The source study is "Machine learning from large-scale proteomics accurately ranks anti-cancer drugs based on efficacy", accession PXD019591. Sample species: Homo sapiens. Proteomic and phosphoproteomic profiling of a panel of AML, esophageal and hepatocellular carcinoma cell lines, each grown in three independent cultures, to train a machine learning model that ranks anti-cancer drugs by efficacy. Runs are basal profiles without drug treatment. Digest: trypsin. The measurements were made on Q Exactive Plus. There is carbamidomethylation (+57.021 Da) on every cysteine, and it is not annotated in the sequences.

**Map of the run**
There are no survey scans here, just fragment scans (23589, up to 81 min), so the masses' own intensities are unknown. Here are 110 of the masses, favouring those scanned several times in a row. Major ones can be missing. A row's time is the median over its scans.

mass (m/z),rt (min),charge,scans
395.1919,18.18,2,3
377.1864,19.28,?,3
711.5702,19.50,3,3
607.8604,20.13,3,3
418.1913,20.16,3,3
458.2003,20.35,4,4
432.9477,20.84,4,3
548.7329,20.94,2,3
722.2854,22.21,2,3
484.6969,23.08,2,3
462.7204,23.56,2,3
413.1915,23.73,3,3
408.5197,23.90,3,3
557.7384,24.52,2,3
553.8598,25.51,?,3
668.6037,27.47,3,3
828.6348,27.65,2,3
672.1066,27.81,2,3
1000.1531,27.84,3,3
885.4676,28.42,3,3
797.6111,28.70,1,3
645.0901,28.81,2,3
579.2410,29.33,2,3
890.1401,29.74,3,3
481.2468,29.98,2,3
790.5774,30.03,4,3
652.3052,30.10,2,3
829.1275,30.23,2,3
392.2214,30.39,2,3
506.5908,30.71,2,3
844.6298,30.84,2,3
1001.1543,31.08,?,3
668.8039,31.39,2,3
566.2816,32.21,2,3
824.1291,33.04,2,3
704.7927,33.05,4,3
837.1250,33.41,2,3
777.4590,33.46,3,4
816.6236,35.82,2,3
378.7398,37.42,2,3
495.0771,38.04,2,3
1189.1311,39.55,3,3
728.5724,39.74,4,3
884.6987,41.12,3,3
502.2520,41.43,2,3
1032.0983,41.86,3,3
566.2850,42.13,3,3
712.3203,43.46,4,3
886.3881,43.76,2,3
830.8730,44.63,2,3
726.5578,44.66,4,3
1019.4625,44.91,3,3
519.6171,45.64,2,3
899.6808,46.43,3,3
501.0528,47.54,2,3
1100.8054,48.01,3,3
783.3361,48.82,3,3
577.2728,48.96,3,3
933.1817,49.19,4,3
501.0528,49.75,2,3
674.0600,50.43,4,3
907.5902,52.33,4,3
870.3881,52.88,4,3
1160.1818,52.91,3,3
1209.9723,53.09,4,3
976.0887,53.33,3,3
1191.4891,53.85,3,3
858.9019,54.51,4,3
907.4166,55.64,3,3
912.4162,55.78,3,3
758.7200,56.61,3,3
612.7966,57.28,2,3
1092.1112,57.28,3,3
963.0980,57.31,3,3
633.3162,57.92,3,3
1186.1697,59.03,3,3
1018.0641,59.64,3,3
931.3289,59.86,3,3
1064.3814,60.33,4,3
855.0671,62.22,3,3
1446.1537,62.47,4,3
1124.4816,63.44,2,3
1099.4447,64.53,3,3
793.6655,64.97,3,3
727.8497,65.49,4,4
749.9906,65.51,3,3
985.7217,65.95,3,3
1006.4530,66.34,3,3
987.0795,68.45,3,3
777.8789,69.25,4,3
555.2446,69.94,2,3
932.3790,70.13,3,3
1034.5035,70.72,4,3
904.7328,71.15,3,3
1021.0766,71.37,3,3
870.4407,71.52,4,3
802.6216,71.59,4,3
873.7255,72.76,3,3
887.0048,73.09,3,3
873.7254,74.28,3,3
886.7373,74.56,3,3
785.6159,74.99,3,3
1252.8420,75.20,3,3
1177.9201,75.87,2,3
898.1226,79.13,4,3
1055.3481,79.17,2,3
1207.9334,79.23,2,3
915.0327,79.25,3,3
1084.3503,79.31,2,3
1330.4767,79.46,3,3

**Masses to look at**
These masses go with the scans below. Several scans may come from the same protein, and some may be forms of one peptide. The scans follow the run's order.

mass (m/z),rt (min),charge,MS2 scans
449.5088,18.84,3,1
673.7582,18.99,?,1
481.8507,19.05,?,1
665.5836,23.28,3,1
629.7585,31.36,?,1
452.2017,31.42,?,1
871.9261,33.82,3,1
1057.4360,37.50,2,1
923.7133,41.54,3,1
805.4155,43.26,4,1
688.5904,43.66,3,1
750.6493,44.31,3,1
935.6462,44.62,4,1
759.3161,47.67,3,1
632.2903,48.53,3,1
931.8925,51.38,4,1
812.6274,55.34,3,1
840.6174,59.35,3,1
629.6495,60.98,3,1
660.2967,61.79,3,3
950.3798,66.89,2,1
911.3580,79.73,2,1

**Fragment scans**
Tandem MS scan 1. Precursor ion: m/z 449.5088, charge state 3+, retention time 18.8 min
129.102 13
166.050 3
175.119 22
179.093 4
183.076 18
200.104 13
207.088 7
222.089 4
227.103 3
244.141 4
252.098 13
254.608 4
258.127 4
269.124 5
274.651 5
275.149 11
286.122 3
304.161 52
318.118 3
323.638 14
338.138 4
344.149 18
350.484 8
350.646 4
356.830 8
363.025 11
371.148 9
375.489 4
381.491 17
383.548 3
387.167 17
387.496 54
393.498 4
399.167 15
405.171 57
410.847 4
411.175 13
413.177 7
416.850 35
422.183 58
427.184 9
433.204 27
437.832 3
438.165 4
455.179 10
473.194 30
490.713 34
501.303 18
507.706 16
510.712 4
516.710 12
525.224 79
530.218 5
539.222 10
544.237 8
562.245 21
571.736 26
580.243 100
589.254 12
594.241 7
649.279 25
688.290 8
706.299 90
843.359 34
Top hit: AQS[Phospho]HHGSEEER
Match confidence: 0.99
Ion assignments:
y1: 175.12
b2-NH3: 183.08
b2: 200.10
b3-H3PO4: 269.12
y2: 304.16
b7-H3PO4^2: 344.15
y7-H2O^2: 413.18
precursor-H3PO4^3: 416.85
y7^2: 422.18
y3: 433.20
b9-H3PO4^2: 473.19
y8^2: 490.71
y9-H3PO4^2: 525.22
y4-H2O: 544.24
y4: 562.25
y10-H3PO4^2: 589.25
y5: 649.28
y6-H2O: 688.29
y6: 706.30
y7: 843.36

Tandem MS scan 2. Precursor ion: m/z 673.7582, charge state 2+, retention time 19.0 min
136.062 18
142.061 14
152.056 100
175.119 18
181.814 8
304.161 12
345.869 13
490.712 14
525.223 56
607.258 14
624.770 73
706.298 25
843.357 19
Same neutral mass as scan 1, at another charge and at about the same time. Shared peaks include that scan's y1, y2, y6, y7 and y8^2.
Top hit: AQS[Phospho]HHGSEEER
Match confidence: 0.99
Ion assignments:
y1: 175.12
y2: 304.16
y8^2: 490.71
y9-H3PO4^2: 525.22
precursor-H3PO4^2: 624.77
y6: 706.30
y7: 843.36

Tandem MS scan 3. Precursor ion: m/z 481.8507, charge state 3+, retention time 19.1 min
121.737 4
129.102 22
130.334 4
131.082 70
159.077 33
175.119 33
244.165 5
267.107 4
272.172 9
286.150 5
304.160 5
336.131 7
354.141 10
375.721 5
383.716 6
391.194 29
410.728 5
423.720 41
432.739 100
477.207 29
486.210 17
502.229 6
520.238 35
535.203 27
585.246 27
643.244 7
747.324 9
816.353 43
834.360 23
Top hit: SASEHSS[Phospho]SAESER
Match confidence: 0.50
Next best: SASEHSSS[Phospho]AESER (confidence 0.40); SASEHS[Phospho]SSAESER (confidence 0.10)
Ion assignments for the leading candidate:
a2: 131.08
b2: 159.08
y1: 175.12
EH internal: 267.11
y2-H2O: 286.15
y2: 304.16
SEH-H2O internal: 336.13
SEH internal: 354.14
y3: 391.19
y9-H3PO4^2: 486.21
y4-H2O: 502.23
y4: 520.24
y9^2: 535.20
y11^2: 643.24
y7-H3PO4: 747.32
y8-H3PO4: 834.36

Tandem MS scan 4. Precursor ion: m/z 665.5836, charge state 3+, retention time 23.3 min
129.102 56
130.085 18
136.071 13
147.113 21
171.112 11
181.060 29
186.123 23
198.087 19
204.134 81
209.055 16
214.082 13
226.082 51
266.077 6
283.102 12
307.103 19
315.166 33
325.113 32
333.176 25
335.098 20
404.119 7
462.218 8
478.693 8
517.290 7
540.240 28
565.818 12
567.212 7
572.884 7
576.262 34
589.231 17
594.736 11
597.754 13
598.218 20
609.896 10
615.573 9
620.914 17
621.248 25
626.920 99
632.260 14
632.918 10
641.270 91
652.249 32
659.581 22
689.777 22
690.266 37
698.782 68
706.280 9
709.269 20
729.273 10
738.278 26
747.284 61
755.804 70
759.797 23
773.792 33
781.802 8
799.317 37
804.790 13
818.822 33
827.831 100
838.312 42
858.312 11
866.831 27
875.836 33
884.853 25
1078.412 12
Top hit: QNGSNDSDRYS[Phospho]DNEEGK
Match confidence: 0.98
Ion assignments:
y1-H2O: 129.10
y1-NH3: 130.09
y1: 147.11
y2-H2O: 186.12
y2: 204.13
b2-NH3: 226.08
b3-NH3: 283.10
y3-H2O: 315.17
y3: 333.18
y4: 462.22
b9-H2O^2: 478.69
y9-H3PO4^2: 540.24
y5: 576.26
y9^2: 589.23
y10-H3PO4^2: 597.75
b6-H2O: 598.22
precursor-H3PO4^3: 632.92
y11-H3PO4^2: 641.27
precursor-H2O^3: 659.58
y12-H3PO4^2: 698.78
y13-H3PO4^2: 755.80
y14-H3PO4^2: 799.32
y13^2: 804.79
y15-H3PO4^2: 827.83
b16-H3PO4^2: 875.84
y16-H3PO4^2: 884.85

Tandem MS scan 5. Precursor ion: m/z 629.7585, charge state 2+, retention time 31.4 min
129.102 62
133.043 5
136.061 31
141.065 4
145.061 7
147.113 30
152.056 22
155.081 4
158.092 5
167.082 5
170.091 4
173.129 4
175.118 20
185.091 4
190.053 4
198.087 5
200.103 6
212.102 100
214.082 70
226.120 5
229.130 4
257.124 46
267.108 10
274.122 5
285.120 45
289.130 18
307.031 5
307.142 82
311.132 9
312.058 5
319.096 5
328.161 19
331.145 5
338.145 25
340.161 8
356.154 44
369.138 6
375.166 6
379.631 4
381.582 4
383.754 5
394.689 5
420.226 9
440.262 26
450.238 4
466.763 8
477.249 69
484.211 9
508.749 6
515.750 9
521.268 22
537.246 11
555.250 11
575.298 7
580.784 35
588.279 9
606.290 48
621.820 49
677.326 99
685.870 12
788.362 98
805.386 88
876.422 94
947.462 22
Top hit: SGS[Phospho]AAQAEGLCK
Match confidence: 0.80
Next best: S[Phospho]GSAAQAEGLCK (confidence 0.20)
Ion assignments for the leading candidate:
y1-H2O: 129.10
C(cam) immonium: 133.04
b2: 145.06
y1: 147.11
AQ internal: 200.10
b3-H3PO4: 214.08
LC internal: 274.12
b4-H3PO4: 285.12
y2-H2O: 289.13
y2: 307.14
b3: 312.06
GLC internal: 331.15
b5-H3PO4: 356.15
y3: 420.23
y4: 477.25
b6-H3PO4: 484.21
y10-H3PO4^2: 508.75
b7-H3PO4: 555.25
y5-H2O: 588.28
y5: 606.29
y6: 677.33
y7-NH3: 788.36
y7: 805.39
y8: 876.42
y9: 947.46

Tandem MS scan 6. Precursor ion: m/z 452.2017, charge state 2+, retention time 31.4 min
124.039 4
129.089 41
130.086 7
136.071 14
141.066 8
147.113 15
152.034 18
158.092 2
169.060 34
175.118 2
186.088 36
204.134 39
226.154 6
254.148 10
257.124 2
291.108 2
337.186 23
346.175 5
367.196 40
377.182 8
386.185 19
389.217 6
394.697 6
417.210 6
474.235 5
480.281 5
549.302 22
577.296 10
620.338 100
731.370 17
Top hit: GQAS[Phospho]LYGK
Match confidence: 0.99
Ion assignments:
y1-NH3: 130.09
y1: 147.11
a2: 158.09
b2-NH3: 169.06
b2: 186.09
y2: 204.13
b3: 257.12
y3: 367.20
y4: 480.28
y5-H3PO4: 549.30
y6-H3PO4: 620.34

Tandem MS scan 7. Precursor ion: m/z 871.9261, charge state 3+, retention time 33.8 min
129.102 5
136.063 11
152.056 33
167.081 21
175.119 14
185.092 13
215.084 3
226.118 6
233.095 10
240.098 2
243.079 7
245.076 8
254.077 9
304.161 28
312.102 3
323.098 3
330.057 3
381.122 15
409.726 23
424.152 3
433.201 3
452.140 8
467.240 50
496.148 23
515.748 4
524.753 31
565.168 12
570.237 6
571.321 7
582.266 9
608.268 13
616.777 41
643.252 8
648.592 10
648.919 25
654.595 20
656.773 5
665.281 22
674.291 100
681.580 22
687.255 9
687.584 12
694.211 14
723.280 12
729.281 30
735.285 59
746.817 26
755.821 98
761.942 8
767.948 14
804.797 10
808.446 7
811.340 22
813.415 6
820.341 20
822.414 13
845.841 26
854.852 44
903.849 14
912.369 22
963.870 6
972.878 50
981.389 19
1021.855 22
Top hit: EMS[Phospho]S[Phospho]DS[Phospho]EYDS[Phospho]DDDRTKEER
Match confidence: 0.90
Ion assignments:
y1: 175.12
a2: 233.10
b2-H2O: 243.08
y2: 304.16
y6^2: 409.73
y3: 433.20
y7^2: 467.24
y8-H2O^2: 515.75
y8^2: 524.75
y9^2: 582.27
y10-H3PO4^2: 616.78
y11-H3PO4^2: 674.29
y11^2: 723.28
y12-H3PO4^2: 755.82
y13-H3PO4^2: 820.34
y14-H3PO4^2: 903.85

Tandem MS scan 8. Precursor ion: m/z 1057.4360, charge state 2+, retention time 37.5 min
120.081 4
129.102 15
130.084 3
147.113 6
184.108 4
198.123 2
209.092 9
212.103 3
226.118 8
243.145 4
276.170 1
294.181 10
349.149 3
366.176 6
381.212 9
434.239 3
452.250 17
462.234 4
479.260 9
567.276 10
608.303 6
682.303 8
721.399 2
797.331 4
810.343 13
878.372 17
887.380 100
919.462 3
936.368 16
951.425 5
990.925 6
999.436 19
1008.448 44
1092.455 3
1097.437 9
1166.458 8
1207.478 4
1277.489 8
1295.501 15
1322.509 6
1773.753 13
Top hit: NKPGPNIES[Phospho]GNEDDDASFK
Match confidence: 0.99
Ion assignments:
F immonium: 120.08
y1-H2O: 129.10
y1-NH3: 130.08
y1: 147.11
PN-CO internal: 184.11
PN internal: 212.10
b2-NH3: 226.12
b2: 243.15
y2-H2O: 276.17
y2: 294.18
PGPN internal: 366.18
y3: 381.21
y4-H2O: 434.24
y4: 452.25
PGPNI internal: 479.26
y5: 567.28
PGPNIE internal: 608.30
y6: 682.30
b7: 721.40
y7: 797.33
y15-H3PO4^2: 810.34
y17-H3PO4^2: 887.38
b9-H3PO4: 919.46
y17^2: 936.37
y18-H3PO4^2: 951.43
b9-H2O: 999.44
precursor-H3PO4^2: 1008.45
y10: 1097.44
y11-H3PO4: 1166.46
y12-H3PO4: 1295.50
y17-H3PO4: 1773.75

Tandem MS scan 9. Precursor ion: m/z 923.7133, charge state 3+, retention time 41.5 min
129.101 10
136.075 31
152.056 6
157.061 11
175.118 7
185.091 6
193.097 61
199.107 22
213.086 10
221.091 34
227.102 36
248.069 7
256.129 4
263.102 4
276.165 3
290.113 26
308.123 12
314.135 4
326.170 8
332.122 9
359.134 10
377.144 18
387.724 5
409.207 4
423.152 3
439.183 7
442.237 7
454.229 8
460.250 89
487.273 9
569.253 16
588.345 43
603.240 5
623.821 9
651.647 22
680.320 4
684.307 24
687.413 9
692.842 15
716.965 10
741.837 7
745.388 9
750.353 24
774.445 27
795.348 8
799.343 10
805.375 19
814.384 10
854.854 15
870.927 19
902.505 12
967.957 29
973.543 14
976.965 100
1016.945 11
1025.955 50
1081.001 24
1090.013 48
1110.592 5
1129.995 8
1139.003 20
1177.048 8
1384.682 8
Top hit: GYSSPEPDIQDS[Phospho]S[Phospho]GSEAQSVKPSTR
Match confidence: 0.75
Next best: GYSSPEPDIQDS[Phospho]SGS[Phospho]EAQSVKPSTR (confidence 0.10); GYSSPEPDIQDSS[Phospho]GS[Phospho]EAQSVKPSTR (confidence 0.10)
Ion assignments for the leading candidate:
Y immonium: 136.08
y1: 175.12
SP internal: 185.09
a2: 193.10
PE-CO internal: 199.11
PD internal: 213.09
b2: 221.09
PE internal: 227.10
y2: 276.17
b3-H2O: 290.11
b3: 308.12
SPE internal: 314.14
PDI internal: 326.17
b4-H2O: 377.14
y7^2: 387.72
PEPD internal: 439.18
y4-H2O: 442.24
PDIQ internal: 454.23
y4: 460.25
y9^2: 487.27
PDIQD internal: 569.25
y5: 588.35
b6-H2O: 603.24
y12^2: 623.82
PEPDIQ internal: 680.32
y6: 687.41
y14-H3PO4^2: 741.84
y7: 774.45
y15-H3PO4^2: 799.34
y8: 902.51
y9: 973.54
y19-H3PO4^2: 1025.96
y21-H3PO4^2: 1139.00

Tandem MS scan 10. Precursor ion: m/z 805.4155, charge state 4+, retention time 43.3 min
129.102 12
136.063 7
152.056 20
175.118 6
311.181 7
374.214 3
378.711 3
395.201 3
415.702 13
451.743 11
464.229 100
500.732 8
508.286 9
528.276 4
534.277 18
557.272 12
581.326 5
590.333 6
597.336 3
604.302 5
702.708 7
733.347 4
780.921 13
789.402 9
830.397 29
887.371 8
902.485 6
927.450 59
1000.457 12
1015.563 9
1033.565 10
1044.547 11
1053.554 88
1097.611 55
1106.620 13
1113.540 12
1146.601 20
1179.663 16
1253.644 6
Top hit: GPRPGS[Phospho]PSALLPGPGRPPPPPTKPPETEAQR
Match confidence: 0.85
Ion assignments:
y1: 175.12
b3: 311.18
y3: 374.21
b9-H3PO4^2: 395.20
y7^2: 415.70
b10-H3PO4^2: 451.74
y8^2: 464.23
b10^2: 500.73
b11-H3PO4^2: 508.29
y9^2: 528.28
b6-H3PO4: 534.28
b11^2: 557.27
y5: 604.30
y20^3: 702.71
y6: 733.35
precursor-H3PO4^4: 780.92
b16^2: 789.40
y7: 830.40
b9: 887.37
b10-H3PO4: 902.49
y8: 927.45
b10: 1000.46
b11-H3PO4: 1015.56
b22-H3PO4^2: 1033.57
y20-H2O^2: 1044.55
y20^2: 1053.55
b23-H3PO4^2: 1097.61
b11: 1113.54
b23^2: 1146.60
y11: 1253.64

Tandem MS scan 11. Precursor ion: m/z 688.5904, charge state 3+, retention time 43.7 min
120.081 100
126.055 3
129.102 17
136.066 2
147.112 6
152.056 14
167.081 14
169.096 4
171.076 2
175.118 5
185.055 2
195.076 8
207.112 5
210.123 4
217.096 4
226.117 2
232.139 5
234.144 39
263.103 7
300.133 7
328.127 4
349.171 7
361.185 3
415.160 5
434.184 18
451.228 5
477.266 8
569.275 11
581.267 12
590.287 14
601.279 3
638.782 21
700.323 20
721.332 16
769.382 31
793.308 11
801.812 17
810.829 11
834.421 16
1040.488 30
Top hit: [Gln->pyro-Glu]-QSFDDNDS[Phospho]EELEDKDSK
Match confidence: 0.99
Ion assignments:
F immonium: 120.08
y1-H2O: 129.10
y1: 147.11
a2: 171.08
y2: 234.14
FD internal: 263.10
b3-H2O: 328.13
y3: 349.17
y4: 477.27
y10-H3PO4^2: 581.27
y11-H3PO4^2: 638.78
y6: 721.33
y14-H3PO4^2: 810.83
y7: 834.42

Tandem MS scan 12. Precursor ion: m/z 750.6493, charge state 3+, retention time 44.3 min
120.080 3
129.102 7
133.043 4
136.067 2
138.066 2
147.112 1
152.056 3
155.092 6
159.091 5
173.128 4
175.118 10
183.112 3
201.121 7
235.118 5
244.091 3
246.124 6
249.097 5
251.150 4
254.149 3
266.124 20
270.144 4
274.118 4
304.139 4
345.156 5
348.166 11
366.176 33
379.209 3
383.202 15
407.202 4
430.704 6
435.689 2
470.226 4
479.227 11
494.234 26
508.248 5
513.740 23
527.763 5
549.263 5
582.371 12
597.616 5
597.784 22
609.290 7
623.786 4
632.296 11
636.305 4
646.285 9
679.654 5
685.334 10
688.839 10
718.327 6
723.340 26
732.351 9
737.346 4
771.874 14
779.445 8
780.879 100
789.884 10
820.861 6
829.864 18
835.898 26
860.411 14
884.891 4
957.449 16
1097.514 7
Top hit: DLHQPSLS[Phospho]PAS[Phospho]PHSQGFER
Match confidence: 0.75
Next best: DLHQPS[Phospho]LSPAS[Phospho]PHSQGFER (confidence 0.20)
Ion assignments for the leading candidate:
F immonium: 120.08
y1: 175.12
a2: 201.12
b3-H2O: 348.17
b3: 366.18
LHQ internal: 379.21
y7^2: 430.70
y8-H2O^2: 470.23
y8^2: 479.23
b4: 494.23
y4: 508.25
y9-H3PO4^2: 513.74
y10-H3PO4^2: 549.26
y11-H3PO4^2: 597.78
y5: 636.31
y6: 723.34
y15-H3PO4^2: 829.86
y8: 957.45
y10-H3PO4: 1097.51

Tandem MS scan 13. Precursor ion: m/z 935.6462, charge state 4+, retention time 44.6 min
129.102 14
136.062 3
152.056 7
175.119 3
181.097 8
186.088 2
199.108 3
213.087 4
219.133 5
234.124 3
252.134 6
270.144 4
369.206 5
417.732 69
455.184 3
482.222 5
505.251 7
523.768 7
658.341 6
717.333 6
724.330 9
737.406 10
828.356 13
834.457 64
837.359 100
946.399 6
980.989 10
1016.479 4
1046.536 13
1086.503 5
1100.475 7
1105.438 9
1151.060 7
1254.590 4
Top hit: NFSRPDGLEDS[Phospho]EDS[Phospho]KEDENVPTAPDPPSQHLR via the M+1 peak
Match confidence: 0.80
Ion assignments:
y1: 175.12
PT-H2O internal: 181.10
PT internal: 199.11
PD internal: 213.09
a2: 234.12
PTA-H2O internal: 252.13
PTA internal: 270.14
y6^2: 369.21
y7^2: 417.73
PTAPD internal: 482.22
b4: 505.25
y9^2: 523.77
y12^2: 658.34
b6: 717.33
y6: 737.41
y7: 834.46
b9: 1016.48
y9: 1046.54
b29^3: 1105.44

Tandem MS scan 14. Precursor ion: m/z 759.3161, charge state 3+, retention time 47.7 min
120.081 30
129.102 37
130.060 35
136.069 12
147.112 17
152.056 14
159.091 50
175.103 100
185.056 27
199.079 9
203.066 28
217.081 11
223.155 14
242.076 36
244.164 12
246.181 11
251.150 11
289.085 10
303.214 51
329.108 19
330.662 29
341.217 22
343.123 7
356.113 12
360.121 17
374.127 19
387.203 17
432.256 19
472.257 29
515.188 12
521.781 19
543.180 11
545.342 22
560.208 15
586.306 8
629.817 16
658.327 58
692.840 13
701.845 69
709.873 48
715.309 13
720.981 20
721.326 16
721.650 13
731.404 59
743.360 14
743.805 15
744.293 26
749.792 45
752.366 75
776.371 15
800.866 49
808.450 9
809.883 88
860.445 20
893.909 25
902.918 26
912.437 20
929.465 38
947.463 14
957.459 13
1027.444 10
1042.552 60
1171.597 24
Top hit: DSGNWDTSGSELS[Phospho]EGELEKR
Match confidence: 0.99
Ion assignments:
W immonium: 159.09
b2-H2O: 185.06
b2: 203.07
DT internal: 217.08
b3-H2O: 242.08
y2: 303.21
b4: 374.13
y3: 432.26
y9-H3PO4^2: 521.78
b5-NH3: 543.18
y4: 545.34
b5: 560.21
y10-H3PO4^2: 586.31
y11-H3PO4^2: 629.82
y12-H3PO4^2: 658.33
y13-H3PO4^2: 701.85
y6: 731.40
y14-H3PO4^2: 752.37
y15-H3PO4^2: 809.88
y7: 860.45
y16-H3PO4^2: 902.92
y8-H3PO4: 929.47
y8: 1027.44
y9-H3PO4: 1042.55
y10-H3PO4: 1171.60

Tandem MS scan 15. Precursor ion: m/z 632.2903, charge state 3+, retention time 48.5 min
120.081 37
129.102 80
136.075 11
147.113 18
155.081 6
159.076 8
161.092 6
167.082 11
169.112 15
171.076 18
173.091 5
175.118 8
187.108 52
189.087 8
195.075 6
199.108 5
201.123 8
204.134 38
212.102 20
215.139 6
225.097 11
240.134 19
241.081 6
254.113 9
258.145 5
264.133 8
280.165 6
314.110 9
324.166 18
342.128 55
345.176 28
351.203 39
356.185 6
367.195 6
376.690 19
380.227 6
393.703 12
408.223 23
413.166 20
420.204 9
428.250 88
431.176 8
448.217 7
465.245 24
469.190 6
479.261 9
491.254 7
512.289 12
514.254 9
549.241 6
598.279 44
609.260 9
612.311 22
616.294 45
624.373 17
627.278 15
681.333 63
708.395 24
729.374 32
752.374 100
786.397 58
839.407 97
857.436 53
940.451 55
Top hit: KTDPSSLGATSAS[Phospho]FNFGK
Match confidence: 0.99
Ion assignments:
F immonium: 120.08
y1-H2O: 129.10
y1: 147.11
SA internal: 159.08
TS-CO internal: 161.09
TS-H2O internal: 171.08
b3^2: 173.09
y2-NH3: 187.11
TS internal: 189.09
SL internal: 201.12
y2: 204.13
SLG-H2O internal: 240.13
SLG internal: 258.15
b3: 345.18
y3: 351.20
b7-H2O^2: 356.19
y7-H3PO4^2: 376.69
b8^2: 393.70
y8-H3PO4^2: 420.20
y4-NH3: 448.22
y4: 465.25
y8^2: 469.19
b11-H2O^2: 514.25
b6-H2O: 598.28
y5: 612.31
b6: 616.29
y6-H3PO4: 681.33
b7: 729.37
y7-H3PO4: 752.37
b8: 786.40
y8-H3PO4: 839.41
b9: 857.44
y9-H3PO4: 940.45

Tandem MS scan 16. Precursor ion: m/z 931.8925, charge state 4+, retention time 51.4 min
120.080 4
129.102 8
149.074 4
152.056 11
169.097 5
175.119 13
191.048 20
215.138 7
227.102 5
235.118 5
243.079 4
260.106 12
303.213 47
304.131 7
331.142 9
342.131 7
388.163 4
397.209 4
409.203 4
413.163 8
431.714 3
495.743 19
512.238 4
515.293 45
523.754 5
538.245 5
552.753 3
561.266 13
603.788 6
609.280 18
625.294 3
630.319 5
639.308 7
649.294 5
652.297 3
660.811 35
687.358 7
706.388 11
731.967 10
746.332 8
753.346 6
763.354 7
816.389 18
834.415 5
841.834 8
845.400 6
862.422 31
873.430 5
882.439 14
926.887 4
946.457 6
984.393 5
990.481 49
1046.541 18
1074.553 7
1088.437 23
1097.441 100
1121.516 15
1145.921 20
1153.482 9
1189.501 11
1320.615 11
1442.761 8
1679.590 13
Top hit: no confident match

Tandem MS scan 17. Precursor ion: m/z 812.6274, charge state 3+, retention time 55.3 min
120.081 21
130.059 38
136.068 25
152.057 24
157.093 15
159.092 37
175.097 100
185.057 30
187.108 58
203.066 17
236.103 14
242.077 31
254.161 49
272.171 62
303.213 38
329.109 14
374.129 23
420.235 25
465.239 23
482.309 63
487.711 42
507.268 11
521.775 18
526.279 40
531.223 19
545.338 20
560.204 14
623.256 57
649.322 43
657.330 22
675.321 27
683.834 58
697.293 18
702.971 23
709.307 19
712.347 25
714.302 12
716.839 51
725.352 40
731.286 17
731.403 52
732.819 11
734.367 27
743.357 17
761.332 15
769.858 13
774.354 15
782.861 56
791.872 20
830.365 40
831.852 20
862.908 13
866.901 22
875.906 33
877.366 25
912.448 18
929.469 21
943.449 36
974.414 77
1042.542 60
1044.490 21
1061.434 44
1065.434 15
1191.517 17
Top hit: DSGNWDT[Phospho]S[Phospho]GSELS[Phospho]EGELEKR
Match confidence: 0.40
Next best: DSGNWDTS[Phospho]GS[Phospho]ELS[Phospho]EGELEKR (confidence 0.25); DSGNWDT[Phospho]SGS[Phospho]ELS[Phospho]EGELEKR (confidence 0.15)
Ion assignments for the leading candidate:
W immonium: 159.09
b2-H2O: 185.06
b2: 203.07
b3-H2O: 242.08
y2: 303.21
b4: 374.13
y8-H3PO4^2: 465.24
y9-H3PO4^2: 521.78
y4: 545.34
b5: 560.20
y6: 731.40
y8-H3PO4: 929.47
y9-H3PO4: 1042.54

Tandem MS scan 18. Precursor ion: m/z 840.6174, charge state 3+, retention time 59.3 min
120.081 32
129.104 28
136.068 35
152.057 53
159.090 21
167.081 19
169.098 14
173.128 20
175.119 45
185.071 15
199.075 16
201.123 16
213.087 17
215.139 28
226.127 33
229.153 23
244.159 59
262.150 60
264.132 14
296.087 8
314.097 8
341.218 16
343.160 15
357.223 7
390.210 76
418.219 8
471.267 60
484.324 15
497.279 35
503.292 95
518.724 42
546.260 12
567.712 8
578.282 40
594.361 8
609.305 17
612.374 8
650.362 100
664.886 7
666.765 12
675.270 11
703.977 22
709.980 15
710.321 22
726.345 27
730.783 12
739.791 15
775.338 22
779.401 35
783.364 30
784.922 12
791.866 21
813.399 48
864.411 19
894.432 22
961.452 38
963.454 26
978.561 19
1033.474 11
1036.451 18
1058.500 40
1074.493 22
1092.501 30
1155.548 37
Top hit: SRINS[Phospho]S[Phospho]GES[Phospho]GDES[Phospho]DEFLQSR
Match confidence: 0.90
Ion assignments:
F immonium: 120.08
y1: 175.12
b2-H2O: 226.13
y2: 262.15
b3: 357.22
y3: 390.21
b4: 471.27
y4: 503.29
y5: 650.36
y6: 779.40
y7: 894.43
y8-H3PO4: 963.45
y9-H3PO4: 1092.50

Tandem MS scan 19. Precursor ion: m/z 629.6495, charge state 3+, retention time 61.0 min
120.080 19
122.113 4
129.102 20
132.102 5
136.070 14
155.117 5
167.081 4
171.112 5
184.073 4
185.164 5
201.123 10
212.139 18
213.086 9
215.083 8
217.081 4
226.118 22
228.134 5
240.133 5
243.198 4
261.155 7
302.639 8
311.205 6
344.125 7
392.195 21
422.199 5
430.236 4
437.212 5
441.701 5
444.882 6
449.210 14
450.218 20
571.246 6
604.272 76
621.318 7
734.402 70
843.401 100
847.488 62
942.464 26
Top hit: KLYESLLVGS[Phospho]LPDMNK
Match confidence: 0.90
Ion assignments:
y1-H2O: 129.10
SL internal: 201.12
PD internal: 213.09
ES internal: 217.08
y2: 261.16
y5^2: 302.64
PDM internal: 344.13
y3: 392.20
y8-H3PO4^2: 422.20
y5: 604.27
b5: 621.32
b6: 734.40
y8-H3PO4: 843.40
b7: 847.49
y9-H3PO4: 942.46

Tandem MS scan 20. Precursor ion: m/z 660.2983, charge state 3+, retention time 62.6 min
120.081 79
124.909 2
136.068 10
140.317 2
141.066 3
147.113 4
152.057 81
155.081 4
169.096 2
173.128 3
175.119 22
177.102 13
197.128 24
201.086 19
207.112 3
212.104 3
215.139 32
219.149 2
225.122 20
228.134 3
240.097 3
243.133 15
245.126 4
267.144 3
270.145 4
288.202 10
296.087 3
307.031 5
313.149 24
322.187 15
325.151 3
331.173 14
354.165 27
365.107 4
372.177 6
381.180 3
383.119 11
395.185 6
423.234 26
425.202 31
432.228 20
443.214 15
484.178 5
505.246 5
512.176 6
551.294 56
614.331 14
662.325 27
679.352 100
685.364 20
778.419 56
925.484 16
Top hit: EIEAIES[Phospho]DSFVQQTFR
Match confidence: 0.80
Next best: EIEAIESDS[Phospho]FVQQTFR (confidence 0.20)
Ion assignments for the leading candidate:
F immonium: 120.08
y1: 175.12
EA internal: 201.09
a2: 215.14
b2-H2O: 225.12
VQ internal: 228.13
b2: 243.13
y4-H2O^2: 267.14
y2: 322.19
y5-H2O^2: 331.17
b3-H2O: 354.17
b3: 372.18
y3: 423.23
b4-H2O: 425.20
b4: 443.21
y4: 551.29
y5-NH3: 662.33
y5: 679.35
y6: 778.42
y7: 925.48

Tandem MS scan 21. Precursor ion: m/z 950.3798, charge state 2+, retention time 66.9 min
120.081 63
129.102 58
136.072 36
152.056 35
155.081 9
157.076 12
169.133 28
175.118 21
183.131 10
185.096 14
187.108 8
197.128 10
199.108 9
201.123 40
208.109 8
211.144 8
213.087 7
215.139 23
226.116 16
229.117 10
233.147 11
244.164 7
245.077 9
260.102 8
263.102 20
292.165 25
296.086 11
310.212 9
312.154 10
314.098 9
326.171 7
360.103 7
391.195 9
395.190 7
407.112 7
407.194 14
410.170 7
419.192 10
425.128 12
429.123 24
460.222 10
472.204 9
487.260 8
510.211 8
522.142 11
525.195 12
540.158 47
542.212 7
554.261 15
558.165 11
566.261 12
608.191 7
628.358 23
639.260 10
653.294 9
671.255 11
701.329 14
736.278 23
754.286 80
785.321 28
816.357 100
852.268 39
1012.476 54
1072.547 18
Top hit: YKDFFDPVES[Phospho]DEDIT
Match confidence: 0.99
Ion assignments:
F immonium: 120.08
y2-H2O: 215.14
y2: 233.15
b2: 292.17
DPV internal: 312.15
PVE internal: 326.17
DED internal: 360.10
KDF internal: 391.20
b3: 407.19
DFF internal: 410.17
DFFD internal: 525.20
b4: 554.26
b5: 701.33
b13-H3PO4^2: 785.32
b6: 816.36
b8: 1012.48

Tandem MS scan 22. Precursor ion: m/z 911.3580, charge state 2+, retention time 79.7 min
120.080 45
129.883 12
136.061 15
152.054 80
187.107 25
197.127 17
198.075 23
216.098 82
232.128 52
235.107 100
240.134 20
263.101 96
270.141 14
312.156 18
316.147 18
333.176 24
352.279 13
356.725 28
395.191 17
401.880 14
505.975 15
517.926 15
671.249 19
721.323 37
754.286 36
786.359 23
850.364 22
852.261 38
Top hit: DFFDPVES[Phospho]DEDITNV
Match confidence: 0.90
Ion assignments:
F immonium: 120.08
PV internal: 197.13
TN internal: 216.10
y2: 232.13
a2: 235.11
b2: 263.10
DPV internal: 312.16
y3-NH3: 316.15
y3: 333.18
b6: 721.32
b7: 850.36

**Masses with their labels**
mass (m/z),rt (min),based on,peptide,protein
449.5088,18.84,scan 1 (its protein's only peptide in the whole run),AQS[Phospho]HHGSEEER,PXK (rests on one peptide)
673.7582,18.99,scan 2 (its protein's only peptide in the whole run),AQS[Phospho]HHGSEEER,PXK (rests on one peptide)
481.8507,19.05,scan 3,SASEHSS[Phospho]SAESER (site uncertain),PRPF40A
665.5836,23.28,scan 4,QNGSNDSDRYS[Phospho]DNEEGK,TMPO
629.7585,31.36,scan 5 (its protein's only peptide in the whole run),SGS[Phospho]AAQAEGLCK (site uncertain),ALG3 (rests on one peptide)
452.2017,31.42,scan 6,GQAS[Phospho]LYGK,SMARCC1
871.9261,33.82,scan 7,EMS[Phospho]S[Phospho]DS[Phospho]EYDS[Phospho]DDDRTKEER,EIF5B
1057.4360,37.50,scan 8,NKPGPNIES[Phospho]GNEDDDASFK,EIF5B
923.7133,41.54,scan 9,GYSSPEPDIQDS[Phospho]S[Phospho]GSEAQSVKPSTR (site uncertain),OSBPL8
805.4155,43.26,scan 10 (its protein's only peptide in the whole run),GPRPGS[Phospho]PSALLPGPGRPPPPPTKPPETEAQR,RPUSD1 (rests on one peptide)
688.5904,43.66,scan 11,[Gln->pyro-Glu]-QSFDDNDS[Phospho]EELEDKDSK,EIF5B
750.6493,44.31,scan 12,DLHQPSLS[Phospho]PAS[Phospho]PHSQGFER (site uncertain),OSBPL8
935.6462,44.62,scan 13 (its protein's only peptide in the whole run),NFSRPDGLEDS[Phospho]EDS[Phospho]KEDENVPTAPDPPSQHLR via the M+1 peak (uncertain),"TAX1BP1, if the peptide is right (rests on one peptide)"
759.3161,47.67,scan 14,DSGNWDTSGSELS[Phospho]EGELEKR,PRPF40A
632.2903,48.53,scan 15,KTDPSSLGATSAS[Phospho]FNFGK,NUP50
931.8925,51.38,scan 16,not assigned,-
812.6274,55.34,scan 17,DSGNWDT[Phospho]S[Phospho]GSELS[Phospho]EGELEKR (only a guess),"PRPF40A, if the peptide is right"
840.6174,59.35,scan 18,SRINS[Phospho]S[Phospho]GES[Phospho]GDES[Phospho]DEFLQSR,EIF5B
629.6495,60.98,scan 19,KLYESLLVGS[Phospho]LPDMNK,GYS1
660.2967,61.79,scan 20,EIEAIES[Phospho]DSFVQQTFR (site uncertain),RSRC1
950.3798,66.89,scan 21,YKDFFDPVES[Phospho]DEDIT,MPHOSPH10
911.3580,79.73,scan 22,DFFDPVES[Phospho]DEDITNV,MPHOSPH10

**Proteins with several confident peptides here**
- Scans 3 and 14: 2 peptides of Pre-mRNA-processing factor 40 homolog A (PRPF40A, O75400). These scans cover residues 852-864 and 926-945 of its 957 residues. Scan 17 may belong here too.
- Scans 7, 8, 11 and 18: 4 peptides of Eukaryotic translation initiation factor 5B (EIF5B, O60841). These scans cover residues 106-122, 178-197, 206-224 and 586-604 of its 1220 residues.
- Scans 9 and 12: 2 peptides of Oxysterol-binding protein-related protein 8 (OSBPL8, Q9BZF1). These scans cover residues 58-76 and 796-820 of its 889 residues.
- Scans 21 and 22: 2 peptides of U3 small nucleolar ribonucleoprotein protein MPP10 (MPHOSPH10, O00566). These scans cover residues 266-282 of its 681 residues.